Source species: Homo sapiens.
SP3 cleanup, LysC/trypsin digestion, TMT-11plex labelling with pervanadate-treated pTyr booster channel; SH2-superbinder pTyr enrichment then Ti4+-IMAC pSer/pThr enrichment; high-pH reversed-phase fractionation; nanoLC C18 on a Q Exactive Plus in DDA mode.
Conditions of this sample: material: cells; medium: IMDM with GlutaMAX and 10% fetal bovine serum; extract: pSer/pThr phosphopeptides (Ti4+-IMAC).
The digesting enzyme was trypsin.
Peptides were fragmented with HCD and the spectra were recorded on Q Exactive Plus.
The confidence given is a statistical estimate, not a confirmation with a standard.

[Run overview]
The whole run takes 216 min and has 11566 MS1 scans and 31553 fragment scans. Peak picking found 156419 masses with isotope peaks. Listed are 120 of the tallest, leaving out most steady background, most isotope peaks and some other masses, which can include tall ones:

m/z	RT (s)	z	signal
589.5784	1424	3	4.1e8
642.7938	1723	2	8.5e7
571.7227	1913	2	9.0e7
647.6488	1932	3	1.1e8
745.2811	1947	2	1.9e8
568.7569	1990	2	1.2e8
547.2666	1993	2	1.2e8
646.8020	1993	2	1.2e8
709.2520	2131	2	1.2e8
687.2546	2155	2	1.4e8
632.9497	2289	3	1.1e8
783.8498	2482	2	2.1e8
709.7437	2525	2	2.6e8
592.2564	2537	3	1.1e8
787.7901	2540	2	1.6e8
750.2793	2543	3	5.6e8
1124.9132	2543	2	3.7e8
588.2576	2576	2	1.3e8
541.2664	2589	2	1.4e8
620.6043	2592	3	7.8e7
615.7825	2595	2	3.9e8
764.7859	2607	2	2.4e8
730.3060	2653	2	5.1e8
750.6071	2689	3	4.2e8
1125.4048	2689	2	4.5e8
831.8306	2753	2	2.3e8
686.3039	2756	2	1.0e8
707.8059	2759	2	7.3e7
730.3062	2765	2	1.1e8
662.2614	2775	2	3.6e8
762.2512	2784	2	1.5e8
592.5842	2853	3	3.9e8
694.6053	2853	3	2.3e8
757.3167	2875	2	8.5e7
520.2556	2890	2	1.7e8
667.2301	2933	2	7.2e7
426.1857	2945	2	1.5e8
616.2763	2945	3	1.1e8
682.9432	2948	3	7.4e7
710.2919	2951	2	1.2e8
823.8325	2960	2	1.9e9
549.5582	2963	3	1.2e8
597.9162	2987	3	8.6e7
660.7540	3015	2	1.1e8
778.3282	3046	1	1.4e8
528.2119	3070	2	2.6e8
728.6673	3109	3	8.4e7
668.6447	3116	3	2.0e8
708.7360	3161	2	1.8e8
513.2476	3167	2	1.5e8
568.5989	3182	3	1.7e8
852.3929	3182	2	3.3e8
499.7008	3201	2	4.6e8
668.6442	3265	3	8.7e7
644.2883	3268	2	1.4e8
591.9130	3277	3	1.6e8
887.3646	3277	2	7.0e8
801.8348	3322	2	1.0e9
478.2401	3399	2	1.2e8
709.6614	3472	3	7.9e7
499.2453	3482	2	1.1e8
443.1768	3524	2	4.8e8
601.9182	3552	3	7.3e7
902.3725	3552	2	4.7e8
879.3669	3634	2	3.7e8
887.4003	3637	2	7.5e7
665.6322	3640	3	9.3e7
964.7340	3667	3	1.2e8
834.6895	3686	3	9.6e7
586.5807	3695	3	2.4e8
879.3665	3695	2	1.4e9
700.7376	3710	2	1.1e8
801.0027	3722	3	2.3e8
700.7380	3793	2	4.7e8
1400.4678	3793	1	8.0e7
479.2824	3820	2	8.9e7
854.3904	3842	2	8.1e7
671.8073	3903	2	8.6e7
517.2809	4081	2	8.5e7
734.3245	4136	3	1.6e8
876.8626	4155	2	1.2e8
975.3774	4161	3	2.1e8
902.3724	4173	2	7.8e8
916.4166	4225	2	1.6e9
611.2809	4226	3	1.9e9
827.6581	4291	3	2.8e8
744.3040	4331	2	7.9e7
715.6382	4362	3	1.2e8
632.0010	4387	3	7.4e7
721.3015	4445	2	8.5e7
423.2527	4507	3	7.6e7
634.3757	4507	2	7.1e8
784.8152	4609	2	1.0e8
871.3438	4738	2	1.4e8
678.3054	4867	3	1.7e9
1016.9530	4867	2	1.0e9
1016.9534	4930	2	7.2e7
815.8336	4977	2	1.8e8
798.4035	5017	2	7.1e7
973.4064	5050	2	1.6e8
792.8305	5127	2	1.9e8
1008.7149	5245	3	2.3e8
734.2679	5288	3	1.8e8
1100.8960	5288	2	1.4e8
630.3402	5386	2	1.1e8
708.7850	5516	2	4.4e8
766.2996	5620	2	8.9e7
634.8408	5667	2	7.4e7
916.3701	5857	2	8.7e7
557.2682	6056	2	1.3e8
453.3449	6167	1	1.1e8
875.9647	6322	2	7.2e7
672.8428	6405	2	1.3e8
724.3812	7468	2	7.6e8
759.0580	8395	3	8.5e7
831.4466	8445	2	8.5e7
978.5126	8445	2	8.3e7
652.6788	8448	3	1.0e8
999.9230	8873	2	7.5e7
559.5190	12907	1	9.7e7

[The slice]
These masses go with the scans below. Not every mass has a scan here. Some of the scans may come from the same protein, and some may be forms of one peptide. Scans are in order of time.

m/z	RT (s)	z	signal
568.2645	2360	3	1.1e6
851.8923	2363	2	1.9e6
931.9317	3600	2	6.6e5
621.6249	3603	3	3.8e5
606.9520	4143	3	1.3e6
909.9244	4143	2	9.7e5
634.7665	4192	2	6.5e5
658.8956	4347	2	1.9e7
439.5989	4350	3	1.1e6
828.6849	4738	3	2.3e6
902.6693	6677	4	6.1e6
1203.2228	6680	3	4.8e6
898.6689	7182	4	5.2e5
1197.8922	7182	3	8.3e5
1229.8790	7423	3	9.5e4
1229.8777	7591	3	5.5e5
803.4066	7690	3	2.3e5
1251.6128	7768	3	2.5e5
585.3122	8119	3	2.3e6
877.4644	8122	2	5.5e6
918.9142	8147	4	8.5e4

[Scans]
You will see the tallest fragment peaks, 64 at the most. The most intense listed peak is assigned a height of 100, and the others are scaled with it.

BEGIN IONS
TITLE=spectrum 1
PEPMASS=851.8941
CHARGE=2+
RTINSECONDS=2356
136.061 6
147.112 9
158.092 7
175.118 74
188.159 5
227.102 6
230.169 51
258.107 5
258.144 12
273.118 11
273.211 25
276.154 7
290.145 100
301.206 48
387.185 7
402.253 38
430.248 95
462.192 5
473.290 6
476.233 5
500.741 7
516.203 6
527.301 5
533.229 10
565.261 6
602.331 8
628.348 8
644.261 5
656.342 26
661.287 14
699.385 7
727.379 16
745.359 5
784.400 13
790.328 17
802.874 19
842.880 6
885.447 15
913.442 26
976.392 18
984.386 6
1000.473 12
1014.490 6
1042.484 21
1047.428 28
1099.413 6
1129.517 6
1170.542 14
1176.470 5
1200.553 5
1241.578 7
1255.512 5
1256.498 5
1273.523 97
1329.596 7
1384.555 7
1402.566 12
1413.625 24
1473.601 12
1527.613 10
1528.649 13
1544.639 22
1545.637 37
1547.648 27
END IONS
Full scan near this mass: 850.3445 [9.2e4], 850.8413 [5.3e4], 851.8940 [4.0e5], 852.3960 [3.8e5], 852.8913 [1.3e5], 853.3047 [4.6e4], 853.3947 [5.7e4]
Best match: (tmt)-AEPEAGEEQAGDDR (0.99)
From: Ribosomal RNA processing protein 1 homolog A (RRP1, P56182)
Labelled peaks: y1-NH3 (158.092), y1 (175.118), int EP (227.102), whole tag (230.169), int EQ (258.107), y2-NH3 (273.118), a1 (273.211), y2 (290.145), b1 (301.206), a2 (402.253), b2 (430.248), y4 (462.192), y5-NH3 (516.203), b3 (527.301), y5 (533.229), a4 (628.348), y6-NH3 (644.261), b4 (656.342), y6 (661.287), a5 (699.385), b5 (727.379), b6 (784.400), y7 (790.328), precursor-H2O++ (842.880), a7 (885.447), b7 (913.442), y9 (976.392), a8 (1014.490), b8 (1042.484), y10 (1047.428), b9 (1170.542), y11 (1176.470), b10 (1241.578), y12-H2O (1255.512), y12-NH3 (1256.498), y12 (1273.523), y13-H2O (1384.555), y13 (1402.566), b12 (1413.625), b13 (1528.649)

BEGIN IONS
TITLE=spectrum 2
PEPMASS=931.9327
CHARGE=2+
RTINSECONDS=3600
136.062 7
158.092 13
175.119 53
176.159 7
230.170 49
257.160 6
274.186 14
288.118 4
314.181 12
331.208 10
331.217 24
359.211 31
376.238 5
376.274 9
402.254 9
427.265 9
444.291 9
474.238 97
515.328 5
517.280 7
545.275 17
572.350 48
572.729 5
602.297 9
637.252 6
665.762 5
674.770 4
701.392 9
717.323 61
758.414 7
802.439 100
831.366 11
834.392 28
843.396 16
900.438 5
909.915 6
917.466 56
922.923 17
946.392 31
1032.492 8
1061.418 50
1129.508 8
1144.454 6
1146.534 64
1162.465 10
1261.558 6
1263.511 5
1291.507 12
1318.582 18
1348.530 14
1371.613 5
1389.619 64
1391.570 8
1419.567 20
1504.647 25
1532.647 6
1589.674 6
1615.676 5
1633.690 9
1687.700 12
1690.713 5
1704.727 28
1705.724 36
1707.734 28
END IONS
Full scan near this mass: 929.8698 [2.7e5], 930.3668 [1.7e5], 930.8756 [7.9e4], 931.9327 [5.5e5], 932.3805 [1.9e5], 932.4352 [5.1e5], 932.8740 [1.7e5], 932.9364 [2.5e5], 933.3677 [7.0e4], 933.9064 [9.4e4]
Best match: (tmt)-EDAGDNDDTEGAIGVR (0.99)
From: Probable ATP-dependent RNA helicase DDX47 (DDX47, Q9H0S4)
Labelled peaks: y1-NH3 (158.092), y1 (175.119), whole tag (230.170), y2-NH3 (257.160), y2 (274.186), int TEG (288.118), y3-NH3 (314.181), y3 (331.208), a1 (331.217), b1 (359.211), y4-NH3 (427.265), y4 (444.291), b2 (474.238), y5 (515.328), a3 (517.280), b3 (545.275), y6 (572.350), b4 (602.297), y7 (701.392), b5 (717.323), y8 (802.439), b6 (831.366), y9-NH3 (900.438), y9 (917.466), precursor-H2O++ (922.923), b7 (946.392), y10 (1032.492), b8 (1061.418), y11-NH3 (1129.508), b9-H2O (1144.454), y11 (1146.534), b9 (1162.465), y12 (1261.558), a10 (1263.511), b10 (1291.507), y13 (1318.582), b11 (1348.530), y14-H2O (1371.613), y14 (1389.619), a12 (1391.570), b12 (1419.567), y15 (1504.647), b13 (1532.647), b14 (1589.674)

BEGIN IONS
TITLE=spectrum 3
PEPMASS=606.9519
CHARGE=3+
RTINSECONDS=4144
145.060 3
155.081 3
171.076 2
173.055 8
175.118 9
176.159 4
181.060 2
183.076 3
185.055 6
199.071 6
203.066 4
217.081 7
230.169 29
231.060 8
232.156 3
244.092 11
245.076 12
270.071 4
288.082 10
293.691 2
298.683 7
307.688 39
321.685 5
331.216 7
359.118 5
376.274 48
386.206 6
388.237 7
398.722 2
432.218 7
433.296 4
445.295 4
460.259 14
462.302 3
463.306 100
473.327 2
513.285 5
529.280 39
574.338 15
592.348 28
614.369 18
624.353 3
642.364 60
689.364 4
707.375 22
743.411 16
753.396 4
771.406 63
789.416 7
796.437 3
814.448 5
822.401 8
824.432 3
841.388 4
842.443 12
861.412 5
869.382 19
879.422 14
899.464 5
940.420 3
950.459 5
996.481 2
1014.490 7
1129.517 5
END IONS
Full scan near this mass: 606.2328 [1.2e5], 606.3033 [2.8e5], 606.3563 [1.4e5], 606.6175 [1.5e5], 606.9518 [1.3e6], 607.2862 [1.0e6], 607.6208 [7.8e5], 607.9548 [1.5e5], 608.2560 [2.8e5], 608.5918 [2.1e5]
Best match: (tmt)-TES(ph)LEAGDDESK(tmt) (0.99)
From: Isoform 2 of Zinc finger CCCH domain-containing protein 13 (ZC3H13, Q5T200-2)
Labelled peaks: int GD-CO (145.060), int GD (173.055), int ES-H2O (199.071), int DD-CO (203.066), int ES (217.081), whole tag (230.169), int DD (231.060), y2++ (232.156), int AGD (244.092), int DE (245.076), int GDD (288.082), b1 (331.216), int AGDD (359.118), y1 (376.274), y2-H2O (445.295), b2 (460.259), y2 (463.306), b3-H3PO4 (529.280), y3-H2O (574.338), y3 (592.348), b4-H3PO4 (642.364), y4-H2O (689.364), y4 (707.375), b5-H3PO4 (771.406), y5 (822.401), a5 (841.388), b6-H3PO4 (842.443), y6-H2O (861.412), b5 (869.382), y6 (879.422), b7-H3PO4 (899.464), b6 (940.420), y7 (950.459), b8-H3PO4 (1014.490), b9-H3PO4 (1129.517)

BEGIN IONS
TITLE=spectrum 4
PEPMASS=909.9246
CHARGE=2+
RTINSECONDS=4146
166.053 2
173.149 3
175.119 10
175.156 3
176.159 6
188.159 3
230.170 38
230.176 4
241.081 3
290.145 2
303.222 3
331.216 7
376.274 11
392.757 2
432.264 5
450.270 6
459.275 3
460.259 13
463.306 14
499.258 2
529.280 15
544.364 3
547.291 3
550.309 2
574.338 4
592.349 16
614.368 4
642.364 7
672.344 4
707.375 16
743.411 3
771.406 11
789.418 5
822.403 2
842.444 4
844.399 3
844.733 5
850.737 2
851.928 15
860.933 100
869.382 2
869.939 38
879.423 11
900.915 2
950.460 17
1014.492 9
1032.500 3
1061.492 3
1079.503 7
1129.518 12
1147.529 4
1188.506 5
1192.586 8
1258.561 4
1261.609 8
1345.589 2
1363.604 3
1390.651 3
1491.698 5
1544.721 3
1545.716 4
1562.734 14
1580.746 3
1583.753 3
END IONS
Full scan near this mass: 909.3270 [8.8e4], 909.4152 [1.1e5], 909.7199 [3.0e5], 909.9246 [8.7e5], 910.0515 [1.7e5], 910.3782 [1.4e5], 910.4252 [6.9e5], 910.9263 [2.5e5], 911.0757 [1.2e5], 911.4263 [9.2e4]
The same neutral mass as scan 3, in a different charge state and at about the same time. Recurring here: that scan's b5, y1, y2, y3, y4, y5, y6 and y7.
Best match: (tmt)-TES(ph)LEAGDDESK(tmt) (0.99)
From: Isoform 2 of Zinc finger CCCH domain-containing protein 13 (ZC3H13, Q5T200-2)
Labelled peaks: whole tag (230.170), a1 (303.222), b1 (331.216), y1 (376.274), a2 (432.264), b2 (460.259), y2 (463.306), b3-H3PO4 (529.280), y3-H2O (574.338), y3 (592.349), b4-H3PO4 (642.364), y4 (707.375), b5-H3PO4 (771.406), y5 (822.403), b6-H3PO4 (842.444), precursor-H3PO4++ (860.933), b5 (869.382), y6 (879.423), precursor-H2O++ (900.915), y7 (950.460), b8-H3PO4 (1014.492), y8-H2O (1061.492), y8 (1079.503), b9-H3PO4 (1129.518), y9 (1192.586), b10-H3PO4 (1258.561), y10-H3PO4 (1261.609), b11-H3PO4 (1345.589), y11-H3PO4 (1390.651)

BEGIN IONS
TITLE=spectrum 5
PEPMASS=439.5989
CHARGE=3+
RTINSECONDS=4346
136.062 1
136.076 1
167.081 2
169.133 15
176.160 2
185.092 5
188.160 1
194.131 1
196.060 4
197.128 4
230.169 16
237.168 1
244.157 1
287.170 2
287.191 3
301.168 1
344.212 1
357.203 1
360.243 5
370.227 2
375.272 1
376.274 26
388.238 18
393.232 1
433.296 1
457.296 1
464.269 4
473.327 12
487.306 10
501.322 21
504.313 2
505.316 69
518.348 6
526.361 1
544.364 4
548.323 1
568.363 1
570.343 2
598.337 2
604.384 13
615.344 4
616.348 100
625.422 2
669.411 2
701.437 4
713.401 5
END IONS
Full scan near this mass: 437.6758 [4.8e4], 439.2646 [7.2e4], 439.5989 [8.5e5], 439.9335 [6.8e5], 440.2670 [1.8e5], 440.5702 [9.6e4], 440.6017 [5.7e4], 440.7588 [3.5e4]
Best match: (tmt)-GTLDPVEK(tmt) (0.99)
From: Heat shock cognate 71 kDa protein (HSPA8, P11142)
Labelled peaks: int PV-CO (169.133), int PV (197.128), whole tag (230.169), y2-H2O++ (244.157), b1 (287.191), a2 (360.243), b2-H2O (370.227), y1 (376.274), b2 (388.238), a3 (473.327), y2-H2O (487.306), b3 (501.322), y2 (505.316), b4-H2O (598.337), y3 (604.384), b4 (616.348), y4 (701.437), b5 (713.401)

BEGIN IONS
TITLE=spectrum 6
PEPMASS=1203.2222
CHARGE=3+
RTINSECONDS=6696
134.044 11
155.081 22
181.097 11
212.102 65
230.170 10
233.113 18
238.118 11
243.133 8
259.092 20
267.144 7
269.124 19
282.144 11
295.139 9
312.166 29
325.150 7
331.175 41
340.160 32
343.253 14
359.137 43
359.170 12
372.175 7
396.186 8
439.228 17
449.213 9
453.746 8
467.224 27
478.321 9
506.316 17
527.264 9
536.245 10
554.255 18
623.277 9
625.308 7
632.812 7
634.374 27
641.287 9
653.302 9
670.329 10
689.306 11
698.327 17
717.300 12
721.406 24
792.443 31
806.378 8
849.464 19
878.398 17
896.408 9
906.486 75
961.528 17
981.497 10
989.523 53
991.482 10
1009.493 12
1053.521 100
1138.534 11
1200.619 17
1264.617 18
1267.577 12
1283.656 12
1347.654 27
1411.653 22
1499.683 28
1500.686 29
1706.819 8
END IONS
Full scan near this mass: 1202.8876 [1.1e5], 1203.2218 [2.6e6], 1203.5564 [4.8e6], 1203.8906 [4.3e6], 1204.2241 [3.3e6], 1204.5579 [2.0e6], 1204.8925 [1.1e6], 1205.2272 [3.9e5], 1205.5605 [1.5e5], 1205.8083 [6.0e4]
Best match: (tmt)-LYQSAGGM(ox)PGGM(ox)PGGFPGGGAPPSGGASSGPTIEEVD (0.90)
From: Heat shock cognate 71 kDa protein (HSPA8, P11142)
Labelled peaks: y1 (134.044), int PGG (212.102), whole tag (230.170), y2 (233.113), int PGGG (269.124), int PPS (282.144), int PGGGA (340.160), b1 (343.253), int GGM(ox)P (359.137), int PGGF (359.170), int IEE (372.175), int PPSGG (396.186), int PPSGGA (467.224), a2 (478.321), b2 (506.316), b3 (634.374), b4 (721.406), b5 (792.443), b6 (849.464), b7 (906.486), b8-CH4SO (989.523), b8 (1053.521), b11-CH4SO (1200.619), b11 (1264.617), b12-CH4SO (1347.654), b12 (1411.653), y16 (1499.683), y16 iso1 (1500.686)

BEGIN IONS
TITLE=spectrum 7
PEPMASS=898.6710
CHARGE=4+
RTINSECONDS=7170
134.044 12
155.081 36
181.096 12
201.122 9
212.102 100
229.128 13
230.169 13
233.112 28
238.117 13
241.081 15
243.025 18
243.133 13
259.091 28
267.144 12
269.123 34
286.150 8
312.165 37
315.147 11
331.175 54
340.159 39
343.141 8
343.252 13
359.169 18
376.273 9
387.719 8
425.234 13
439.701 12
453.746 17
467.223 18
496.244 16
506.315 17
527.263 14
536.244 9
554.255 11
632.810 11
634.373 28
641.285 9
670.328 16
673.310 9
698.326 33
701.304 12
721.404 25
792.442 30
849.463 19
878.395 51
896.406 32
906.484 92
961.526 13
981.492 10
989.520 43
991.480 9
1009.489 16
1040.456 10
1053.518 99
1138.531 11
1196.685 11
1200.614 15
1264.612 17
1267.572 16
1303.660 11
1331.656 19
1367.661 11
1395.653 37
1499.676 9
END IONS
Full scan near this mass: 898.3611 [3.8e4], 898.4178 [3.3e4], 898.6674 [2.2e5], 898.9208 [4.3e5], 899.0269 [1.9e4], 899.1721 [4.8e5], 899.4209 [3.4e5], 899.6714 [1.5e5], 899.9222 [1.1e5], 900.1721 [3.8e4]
Against scan 6, this peptide measures about 15.99 Da lighter. The peaks in common include that scan's b5, b6, b7, b8, b11, y1, y2 and y16. Shifted by that mass: that scan's b12 to 1395.653.
Best match: (tmt)-LYQSAGGM(ox)PGGMPGGFPGGGAPPSGGASSGPTIEEVD (0.90)
From: Heat shock cognate 71 kDa protein (HSPA8, P11142)
Labelled peaks: y1 (134.044), int PGG (212.102), whole tag (230.169), y2 (233.112), int PGGG (269.123), int PGGGA (340.159), int PGGM (343.141), b1 (343.252), int PGGF (359.169), int PPSGGA (467.223), b2 (506.315), b3 (634.373), b4 (721.404), b5 (792.442), b6 (849.463), b7 (906.484), b8-CH4SO (989.520), b8 (1053.518), b11-CH4SO (1200.614), b11 (1264.612), b12-CH4SO (1331.656), a12 (1367.661), b12 (1395.653), y16 (1499.676)

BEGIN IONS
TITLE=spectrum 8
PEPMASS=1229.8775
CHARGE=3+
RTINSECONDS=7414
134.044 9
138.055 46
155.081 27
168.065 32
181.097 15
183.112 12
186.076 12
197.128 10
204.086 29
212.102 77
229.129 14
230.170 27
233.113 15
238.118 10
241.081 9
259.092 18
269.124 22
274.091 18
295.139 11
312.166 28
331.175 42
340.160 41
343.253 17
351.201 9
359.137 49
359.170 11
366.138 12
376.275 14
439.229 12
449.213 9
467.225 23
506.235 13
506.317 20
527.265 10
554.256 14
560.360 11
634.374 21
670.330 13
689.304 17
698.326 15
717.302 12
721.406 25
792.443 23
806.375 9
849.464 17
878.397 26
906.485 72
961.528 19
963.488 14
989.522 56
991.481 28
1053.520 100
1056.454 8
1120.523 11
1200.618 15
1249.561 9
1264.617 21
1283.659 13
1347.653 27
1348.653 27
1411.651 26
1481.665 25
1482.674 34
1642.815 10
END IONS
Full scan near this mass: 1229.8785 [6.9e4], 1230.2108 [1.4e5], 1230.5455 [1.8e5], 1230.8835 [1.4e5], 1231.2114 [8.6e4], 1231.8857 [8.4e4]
Best match: (tmt)-LYQSAGGM(ox)PGGM(ox)PGGFPGGGAPPSGGASS(ph)GPTIEEVD (0.30); alternatively (tmt)-LYQSAGGM(ox)PGGM(ox)PGGFPGGGAPPSGGAS(ph)SGPTIEEVD (0.25); alternatively (tmt)-LYQSAGGM(ox)PGGM(ox)PGGFPGGGAPPS(ph)GGASSGPTIEEVD (0.20); alternatively (tmt)-LYQSAGGM(ox)PGGM(ox)PGGFPGGGAPPSGGASSGPT(ph)IEEVD (0.15)
The peaks do not settle the modification site.
From: Heat shock cognate 71 kDa protein (HSPA8, P11142)
Labelled peaks (top candidate): y1 (134.044), int PGG (212.102), whole tag (230.170), y2 (233.113), int PGGG (269.124), int PGGGA (340.160), b1 (343.253), int GGM(ox)P (359.137), int PGGF (359.170), int PPSGGA (467.225), b2 (506.317), b3 (634.374), b4 (721.406), b5 (792.443), b6 (849.464), b7 (906.485), b8-CH4SO (989.522), b8 (1053.520), b11-CH4SO (1200.618), b11 (1264.617), b12-CH4SO (1347.653), b12-CH4SO iso1 (1348.653), b12 (1411.651), y16-H3PO4 (1481.665), y16-H3PO4 iso1 (1482.674)

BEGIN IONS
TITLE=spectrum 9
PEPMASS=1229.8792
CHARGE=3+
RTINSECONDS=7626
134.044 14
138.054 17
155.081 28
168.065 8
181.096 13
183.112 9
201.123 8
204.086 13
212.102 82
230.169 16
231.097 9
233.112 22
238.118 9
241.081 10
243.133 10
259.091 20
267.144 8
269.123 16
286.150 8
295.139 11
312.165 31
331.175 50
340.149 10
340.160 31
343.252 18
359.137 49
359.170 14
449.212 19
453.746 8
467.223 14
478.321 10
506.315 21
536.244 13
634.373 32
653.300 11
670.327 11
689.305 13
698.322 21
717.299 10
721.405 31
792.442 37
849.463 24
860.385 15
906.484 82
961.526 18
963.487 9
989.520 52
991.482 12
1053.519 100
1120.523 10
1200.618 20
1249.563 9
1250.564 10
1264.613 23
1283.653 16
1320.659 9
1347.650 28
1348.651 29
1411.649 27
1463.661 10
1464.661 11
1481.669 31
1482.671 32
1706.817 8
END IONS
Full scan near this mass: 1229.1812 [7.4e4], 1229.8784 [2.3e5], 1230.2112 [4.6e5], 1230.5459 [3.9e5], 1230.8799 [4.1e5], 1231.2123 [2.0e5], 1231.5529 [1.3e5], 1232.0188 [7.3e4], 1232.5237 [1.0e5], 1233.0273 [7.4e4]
Best match: (tmt)-LYQSAGGM(ox)PGGM(ox)PGGFPGGGAPPSGGASS(ph)GPTIEEVD (0.30); alternatively (tmt)-LYQSAGGM(ox)PGGM(ox)PGGFPGGGAPPSGGAS(ph)SGPTIEEVD (0.25); alternatively (tmt)-LYQSAGGM(ox)PGGM(ox)PGGFPGGGAPPS(ph)GGASSGPTIEEVD (0.20); alternatively (tmt)-LYQSAGGM(ox)PGGM(ox)PGGFPGGGAPPSGGASSGPT(ph)IEEVD (0.15)
The peaks do not settle the modification site.
From: Heat shock cognate 71 kDa protein (HSPA8, P11142)
Labelled peaks (top candidate): y1 (134.044), int PGG (212.102), whole tag (230.169), y2 (233.112), int PGGG (269.123), int PGGGA (340.160), b1 (343.252), int GGM(ox)P (359.137), int PGGF (359.170), int PPSGGA (467.223), a2 (478.321), b2 (506.315), b3 (634.373), b4 (721.405), b5 (792.442), b6 (849.463), b7 (906.484), b8-CH4SO (989.520), b8 (1053.519), b11-CH4SO (1200.618), b11 (1264.613), b12-CH4SO (1347.650), b12-CH4SO iso1 (1348.651), b12 (1411.649), y16-H3PO4 (1481.669), y16-H3PO4 iso1 (1482.671)

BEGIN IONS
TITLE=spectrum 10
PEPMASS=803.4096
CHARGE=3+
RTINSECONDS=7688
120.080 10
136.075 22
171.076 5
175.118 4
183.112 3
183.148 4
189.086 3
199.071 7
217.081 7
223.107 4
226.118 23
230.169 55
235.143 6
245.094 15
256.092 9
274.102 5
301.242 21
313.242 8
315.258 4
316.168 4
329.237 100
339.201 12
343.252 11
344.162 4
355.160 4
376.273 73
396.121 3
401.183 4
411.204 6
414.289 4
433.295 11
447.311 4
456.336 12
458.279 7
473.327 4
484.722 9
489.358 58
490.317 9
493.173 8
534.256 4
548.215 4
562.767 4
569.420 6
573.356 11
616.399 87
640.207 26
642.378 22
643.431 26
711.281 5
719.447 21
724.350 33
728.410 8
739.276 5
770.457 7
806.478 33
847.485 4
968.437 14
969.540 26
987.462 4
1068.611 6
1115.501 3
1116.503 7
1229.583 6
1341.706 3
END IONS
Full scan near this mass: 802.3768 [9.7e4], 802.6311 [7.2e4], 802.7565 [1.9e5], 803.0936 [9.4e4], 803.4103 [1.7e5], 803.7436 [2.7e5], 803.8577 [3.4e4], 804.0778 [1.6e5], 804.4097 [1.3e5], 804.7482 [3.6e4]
Best match: (tmt)-VPFC(triox)PM(ox)VGSEVYSTEIK(tmt) (0.90)
From: RuvB-like 1 (RUVBL1, Q9Y265)
Labelled peaks: imm. F (120.080), imm. Y (136.075), int ST-H2O (171.076), int ST (189.086), int SE-H2O (199.071), int SE (217.081), whole tag (230.169), int PM(ox) (245.094), int GSE-H2O (256.092), int GSE (274.102), a1 (301.242), b1 (329.237), int PM(ox)V (344.162), y1 (376.273), int PFC(triox) (396.121), int PM(ox)VG (401.183), y2 (489.358), int PFC(triox)P (493.173), b3 (573.356), int PFC(triox)PM(ox) (640.207), y4 (719.447), b4 (724.350), int PFC(triox)PM(ox)V (739.276), y5 (806.478), b6 (968.437), y6 (969.540), y7 (1068.611), y10 (1341.706)

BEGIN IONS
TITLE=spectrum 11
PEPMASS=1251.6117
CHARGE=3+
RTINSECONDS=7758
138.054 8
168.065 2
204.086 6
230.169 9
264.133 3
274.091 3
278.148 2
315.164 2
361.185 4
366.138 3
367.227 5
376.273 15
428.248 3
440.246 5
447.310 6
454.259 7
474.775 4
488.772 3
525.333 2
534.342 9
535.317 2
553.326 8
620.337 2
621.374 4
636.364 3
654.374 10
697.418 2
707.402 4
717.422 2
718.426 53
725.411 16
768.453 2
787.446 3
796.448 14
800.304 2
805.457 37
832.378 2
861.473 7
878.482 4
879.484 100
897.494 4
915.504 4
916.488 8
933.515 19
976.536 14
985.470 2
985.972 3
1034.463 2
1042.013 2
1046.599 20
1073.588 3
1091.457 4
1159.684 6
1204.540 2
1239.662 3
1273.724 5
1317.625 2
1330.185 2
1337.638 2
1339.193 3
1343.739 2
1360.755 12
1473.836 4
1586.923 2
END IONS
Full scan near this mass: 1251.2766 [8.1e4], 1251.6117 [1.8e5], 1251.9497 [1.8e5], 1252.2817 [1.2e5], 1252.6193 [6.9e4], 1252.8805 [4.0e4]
Best match: (tmt)-HSVTAAT(ph)PPPS(ph)PTSGESGDLLSNLLQSPSSAK(tmt) isolated at M+1 (0.65); alternatively (tmt)-HSVTAAT(ph)PPPSPTSGES(ph)GDLLSNLLQSPSSAK(tmt) isolated at M+1 (0.10); alternatively (tmt)-HSVTAAT(ph)PPPSPTS(ph)GESGDLLSNLLQSPSSAK(tmt) isolated at M+1 (0.10)
The peaks do not settle the modification site.
From: Exportin-6 (XPO6, Q96QU8)
Labelled peaks (top candidate): whole tag (230.169), int LSN (315.164), b1 (367.227), y1 (376.273), int LLSN (428.248), b7-H3PO4++ (440.246), y2 (447.310), b2 (454.259), b8-H3PO4++ (488.772), a3 (525.333), y3 (534.342), b3-H2O (535.317), b3 (553.326), y4 (621.374), b4-H2O (636.364), b4 (654.374), a5 (697.418), b5-H2O (707.402), y5 (718.426), b5 (725.411), a6 (768.453), y6-H2O (787.446), b6 (796.448), y6 (805.457), b7-H3PO4 (879.484), y7-H2O (915.504), y7-NH3 (916.488), y7 (933.515), b8-H3PO4 (976.536), b19-H3PO4++ (1034.463), y8 (1046.599), b9-H3PO4 (1073.588), y9 (1159.684), y10 (1273.724), b11-H3PO4 (1337.638), y25-H3PO4++ (1339.193), y11-NH3 (1343.739), y11 (1360.755), y12 (1473.836), y13 (1586.923)

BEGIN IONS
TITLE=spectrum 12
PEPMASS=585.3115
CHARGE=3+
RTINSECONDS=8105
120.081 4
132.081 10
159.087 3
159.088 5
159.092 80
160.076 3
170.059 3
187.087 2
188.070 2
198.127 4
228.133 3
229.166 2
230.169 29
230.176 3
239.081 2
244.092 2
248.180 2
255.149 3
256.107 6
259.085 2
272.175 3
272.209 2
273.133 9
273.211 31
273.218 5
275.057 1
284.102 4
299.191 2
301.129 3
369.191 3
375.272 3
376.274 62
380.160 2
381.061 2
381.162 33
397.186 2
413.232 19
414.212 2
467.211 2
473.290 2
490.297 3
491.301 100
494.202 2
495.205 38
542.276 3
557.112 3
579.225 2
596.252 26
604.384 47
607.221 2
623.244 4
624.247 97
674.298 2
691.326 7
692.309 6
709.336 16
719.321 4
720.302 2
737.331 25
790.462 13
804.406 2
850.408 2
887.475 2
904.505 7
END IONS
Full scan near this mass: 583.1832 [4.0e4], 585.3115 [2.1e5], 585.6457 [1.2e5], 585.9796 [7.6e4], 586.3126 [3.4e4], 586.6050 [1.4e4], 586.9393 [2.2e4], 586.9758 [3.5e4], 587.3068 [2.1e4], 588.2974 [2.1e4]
Best match: (tmt)-C(triox)NEIINWLDK(tmt) (0.90)
From: Heat shock cognate 71 kDa protein (HSPA8, P11142)
Labelled peaks: imm. W (159.092), int IN (228.133), whole tag (230.169), int NE (244.092), int NW-CO (273.133), int NW (301.129), y1 (376.274), b1 (381.162), int INW (414.212), a2 (467.211), y2-H2O (473.290), y2 (491.301), b2 (495.205), a3 (596.252), y3 (604.384), b3-NH3 (607.221), b3 (624.247), a4 (709.336), b4-H2O (719.321), b4-NH3 (720.302), b4 (737.331), y4 (790.462), b5 (850.408), y5-NH3 (887.475), y5 (904.505)

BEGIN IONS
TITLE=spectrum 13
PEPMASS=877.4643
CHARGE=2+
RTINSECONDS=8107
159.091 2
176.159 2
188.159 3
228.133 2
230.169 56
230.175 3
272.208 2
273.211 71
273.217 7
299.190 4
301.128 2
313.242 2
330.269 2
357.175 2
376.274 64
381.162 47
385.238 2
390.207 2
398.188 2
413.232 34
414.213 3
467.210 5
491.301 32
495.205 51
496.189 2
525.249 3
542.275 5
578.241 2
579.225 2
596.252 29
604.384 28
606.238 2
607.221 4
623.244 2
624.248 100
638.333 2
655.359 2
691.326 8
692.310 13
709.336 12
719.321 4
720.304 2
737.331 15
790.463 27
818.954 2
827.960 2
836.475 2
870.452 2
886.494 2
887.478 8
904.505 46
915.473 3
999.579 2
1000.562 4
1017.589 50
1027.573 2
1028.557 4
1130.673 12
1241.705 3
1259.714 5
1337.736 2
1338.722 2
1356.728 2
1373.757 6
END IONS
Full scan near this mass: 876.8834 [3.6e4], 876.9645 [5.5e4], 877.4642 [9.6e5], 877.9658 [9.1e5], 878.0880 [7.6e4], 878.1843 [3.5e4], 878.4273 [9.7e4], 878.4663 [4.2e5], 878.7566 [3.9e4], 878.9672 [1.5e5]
The same neutral mass as scan 12, at another charge and at about the same time. Recurring here: that scan's b2, b3, b4, y1, y2, y3, y4 and y5.
Best match: (tmt)-C(triox)NEIINWLDK(tmt) (0.90)
From: Heat shock cognate 71 kDa protein (HSPA8, P11142)
Labelled peaks: imm. W (159.091), int IN (228.133), whole tag (230.169), int NW (301.128), int NEI (357.175), y1 (376.274), b1 (381.162), int INW (414.213), a2 (467.210), y2 (491.301), b2 (495.205), a3 (596.252), y3 (604.384), b3-H2O (606.238), b3-NH3 (607.221), b3 (624.248), a4 (709.336), b4-H2O (719.321), b4-NH3 (720.304), b4 (737.331), y4 (790.463), y5-H2O (886.494), y5-NH3 (887.478), y5 (904.505), y6-H2O (999.579), y6-NH3 (1000.562), y6 (1017.589), y7 (1130.673), y8-H2O (1241.705), y8 (1259.714), y9-NH3 (1356.728), y9 (1373.757)

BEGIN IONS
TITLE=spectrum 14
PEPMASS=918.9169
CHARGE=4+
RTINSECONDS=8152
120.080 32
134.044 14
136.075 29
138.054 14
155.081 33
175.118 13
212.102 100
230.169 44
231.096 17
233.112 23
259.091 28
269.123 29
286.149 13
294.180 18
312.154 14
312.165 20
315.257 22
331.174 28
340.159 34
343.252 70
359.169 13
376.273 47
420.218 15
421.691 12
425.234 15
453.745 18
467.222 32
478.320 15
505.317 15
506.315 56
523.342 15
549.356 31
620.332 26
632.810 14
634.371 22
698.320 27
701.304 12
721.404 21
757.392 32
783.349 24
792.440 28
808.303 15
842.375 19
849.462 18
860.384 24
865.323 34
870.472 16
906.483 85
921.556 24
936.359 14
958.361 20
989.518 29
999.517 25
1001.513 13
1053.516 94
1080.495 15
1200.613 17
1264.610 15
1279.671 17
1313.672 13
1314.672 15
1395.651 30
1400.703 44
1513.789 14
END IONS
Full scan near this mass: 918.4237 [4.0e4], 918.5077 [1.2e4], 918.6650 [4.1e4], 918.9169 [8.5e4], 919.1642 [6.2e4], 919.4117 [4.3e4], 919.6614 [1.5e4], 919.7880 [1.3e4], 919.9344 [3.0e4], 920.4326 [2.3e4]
Best match: (tmt)-LYQSAGGM(ox)PGGMPGGFPGGGAPPSGGAS(ph)SGPTIEEVD isolated at M+1 (0.25); alternatively (tmt)-LYQSAGGM(ox)PGGMPGGFPGGGAPPS(ph)GGASSGPTIEEVD isolated at M+1 (0.25); alternatively (tmt)-LYQSAGGM(ox)PGGMPGGFPGGGAPPSGGASS(ph)GPTIEEVD isolated at M+1 (0.20); alternatively (tmt)-LYQSAGGM(ox)PGGMPGGFPGGGAPPSGGASSGPT(ph)IEEVD isolated at M+1 (0.15)
The peaks do not settle the modification site.
From: Heat shock cognate 71 kDa protein (HSPA8, P11142)
Labelled peaks (top candidate): imm. F (120.080), y1 (134.044), imm. Y (136.075), int PGG (212.102), whole tag (230.169), y2 (233.112), int PGGG (269.123), a1 (315.257), int PGGGA (340.159), b1 (343.252), int PGGF (359.169), int PPSGGA (467.222), a2 (478.320), b2 (506.315), b3 (634.371), b4 (721.404), b5 (792.440), b6 (849.462), b7 (906.483), b8-CH4SO (989.518), b8 (1053.516), b11-CH4SO (1200.613), b11 (1264.610), b12 (1395.651)

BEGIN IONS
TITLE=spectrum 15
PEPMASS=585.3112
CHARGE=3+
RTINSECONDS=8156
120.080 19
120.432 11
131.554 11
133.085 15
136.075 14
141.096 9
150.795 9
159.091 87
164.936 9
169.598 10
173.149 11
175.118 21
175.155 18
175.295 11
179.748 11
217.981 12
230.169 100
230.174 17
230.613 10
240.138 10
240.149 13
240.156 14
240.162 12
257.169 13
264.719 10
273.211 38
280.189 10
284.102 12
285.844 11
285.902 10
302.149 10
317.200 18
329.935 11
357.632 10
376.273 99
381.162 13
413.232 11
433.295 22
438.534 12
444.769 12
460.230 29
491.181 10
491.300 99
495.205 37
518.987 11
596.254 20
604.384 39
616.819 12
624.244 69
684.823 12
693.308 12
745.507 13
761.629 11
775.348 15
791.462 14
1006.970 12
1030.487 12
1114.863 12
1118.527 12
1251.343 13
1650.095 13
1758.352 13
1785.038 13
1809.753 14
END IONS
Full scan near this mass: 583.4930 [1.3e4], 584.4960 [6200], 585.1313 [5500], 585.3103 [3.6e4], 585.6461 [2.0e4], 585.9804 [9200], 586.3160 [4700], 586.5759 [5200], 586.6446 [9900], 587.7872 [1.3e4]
The same precursor as scan 12. Shared peaks include that scan's b1, b2, b3, y1, y2 and y3.
Best match: (tmt)-C(triox)NEIINWLDK(tmt) (0.90)
From: Heat shock cognate 71 kDa protein (HSPA8, P11142)
Labelled peaks: imm. W (159.091), whole tag (230.169), y1 (376.273), b1 (381.162), y2 (491.300), b2 (495.205), a3 (596.254), y3 (604.384), b3 (624.244)

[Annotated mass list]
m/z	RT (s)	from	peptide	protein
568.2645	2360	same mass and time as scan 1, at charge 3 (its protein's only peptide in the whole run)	(tmt)-AEPEAGEEQAGDDR	RRP1 (rests on one peptide)
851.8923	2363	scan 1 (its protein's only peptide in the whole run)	(tmt)-AEPEAGEEQAGDDR	RRP1 (rests on one peptide)
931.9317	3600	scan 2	(tmt)-EDAGDNDDTEGAIGVR	DDX47
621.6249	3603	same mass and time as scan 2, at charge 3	(tmt)-EDAGDNDDTEGAIGVR	DDX47
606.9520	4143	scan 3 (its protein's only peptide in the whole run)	(tmt)-TES(ph)LEAGDDESK(tmt)	ZC3H13 (rests on one peptide)
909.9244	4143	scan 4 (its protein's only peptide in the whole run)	(tmt)-TES(ph)LEAGDDESK(tmt)	ZC3H13 (rests on one peptide)
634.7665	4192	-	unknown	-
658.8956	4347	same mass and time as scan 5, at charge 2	(tmt)-GTLDPVEK(tmt)	HSPA8
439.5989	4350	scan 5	(tmt)-GTLDPVEK(tmt)	HSPA8
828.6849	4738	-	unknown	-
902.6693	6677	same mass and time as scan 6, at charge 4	(tmt)-LYQSAGGM(ox)PGGM(ox)PGGFPGGGAPPSGGASSGPTIEEVD	HSPA8
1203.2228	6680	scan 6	(tmt)-LYQSAGGM(ox)PGGM(ox)PGGFPGGGAPPSGGASSGPTIEEVD	HSPA8
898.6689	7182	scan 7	(tmt)-LYQSAGGM(ox)PGGMPGGFPGGGAPPSGGASSGPTIEEVD	HSPA8
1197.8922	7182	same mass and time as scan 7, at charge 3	(tmt)-LYQSAGGM(ox)PGGMPGGFPGGGAPPSGGASSGPTIEEVD	HSPA8
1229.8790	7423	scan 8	(tmt)-LYQSAGGM(ox)PGGM(ox)PGGFPGGGAPPSGGASS(ph)GPTIEEVD (site uncertain)	HSPA8
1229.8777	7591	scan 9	(tmt)-LYQSAGGM(ox)PGGM(ox)PGGFPGGGAPPSGGASS(ph)GPTIEEVD (site uncertain)	HSPA8
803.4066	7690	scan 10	(tmt)-VPFC(triox)PM(ox)VGSEVYSTEIK(tmt)	RUVBL1
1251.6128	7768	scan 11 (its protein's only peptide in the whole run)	(tmt)-HSVTAAT(ph)PPPS(ph)PTSGESGDLLSNLLQSPSSAK(tmt) isolated at M+1 (site uncertain)	XPO6 (rests on one peptide)
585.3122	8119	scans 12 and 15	(tmt)-C(triox)NEIINWLDK(tmt)	HSPA8
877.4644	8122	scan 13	(tmt)-C(triox)NEIINWLDK(tmt)	HSPA8
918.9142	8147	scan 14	(tmt)-LYQSAGGM(ox)PGGMPGGFPGGGAPPSGGAS(ph)SGPTIEEVD isolated at M+1 (site uncertain)	HSPA8

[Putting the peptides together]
- Scans 5, 6, 7, 8, 9, 12, 13, 14 and 15: 3 peptides of Heat shock cognate 71 kDa protein (HSPA8, P11142). These scans cover residues 312-319, 574-583 and 610-646 of its 646 residues.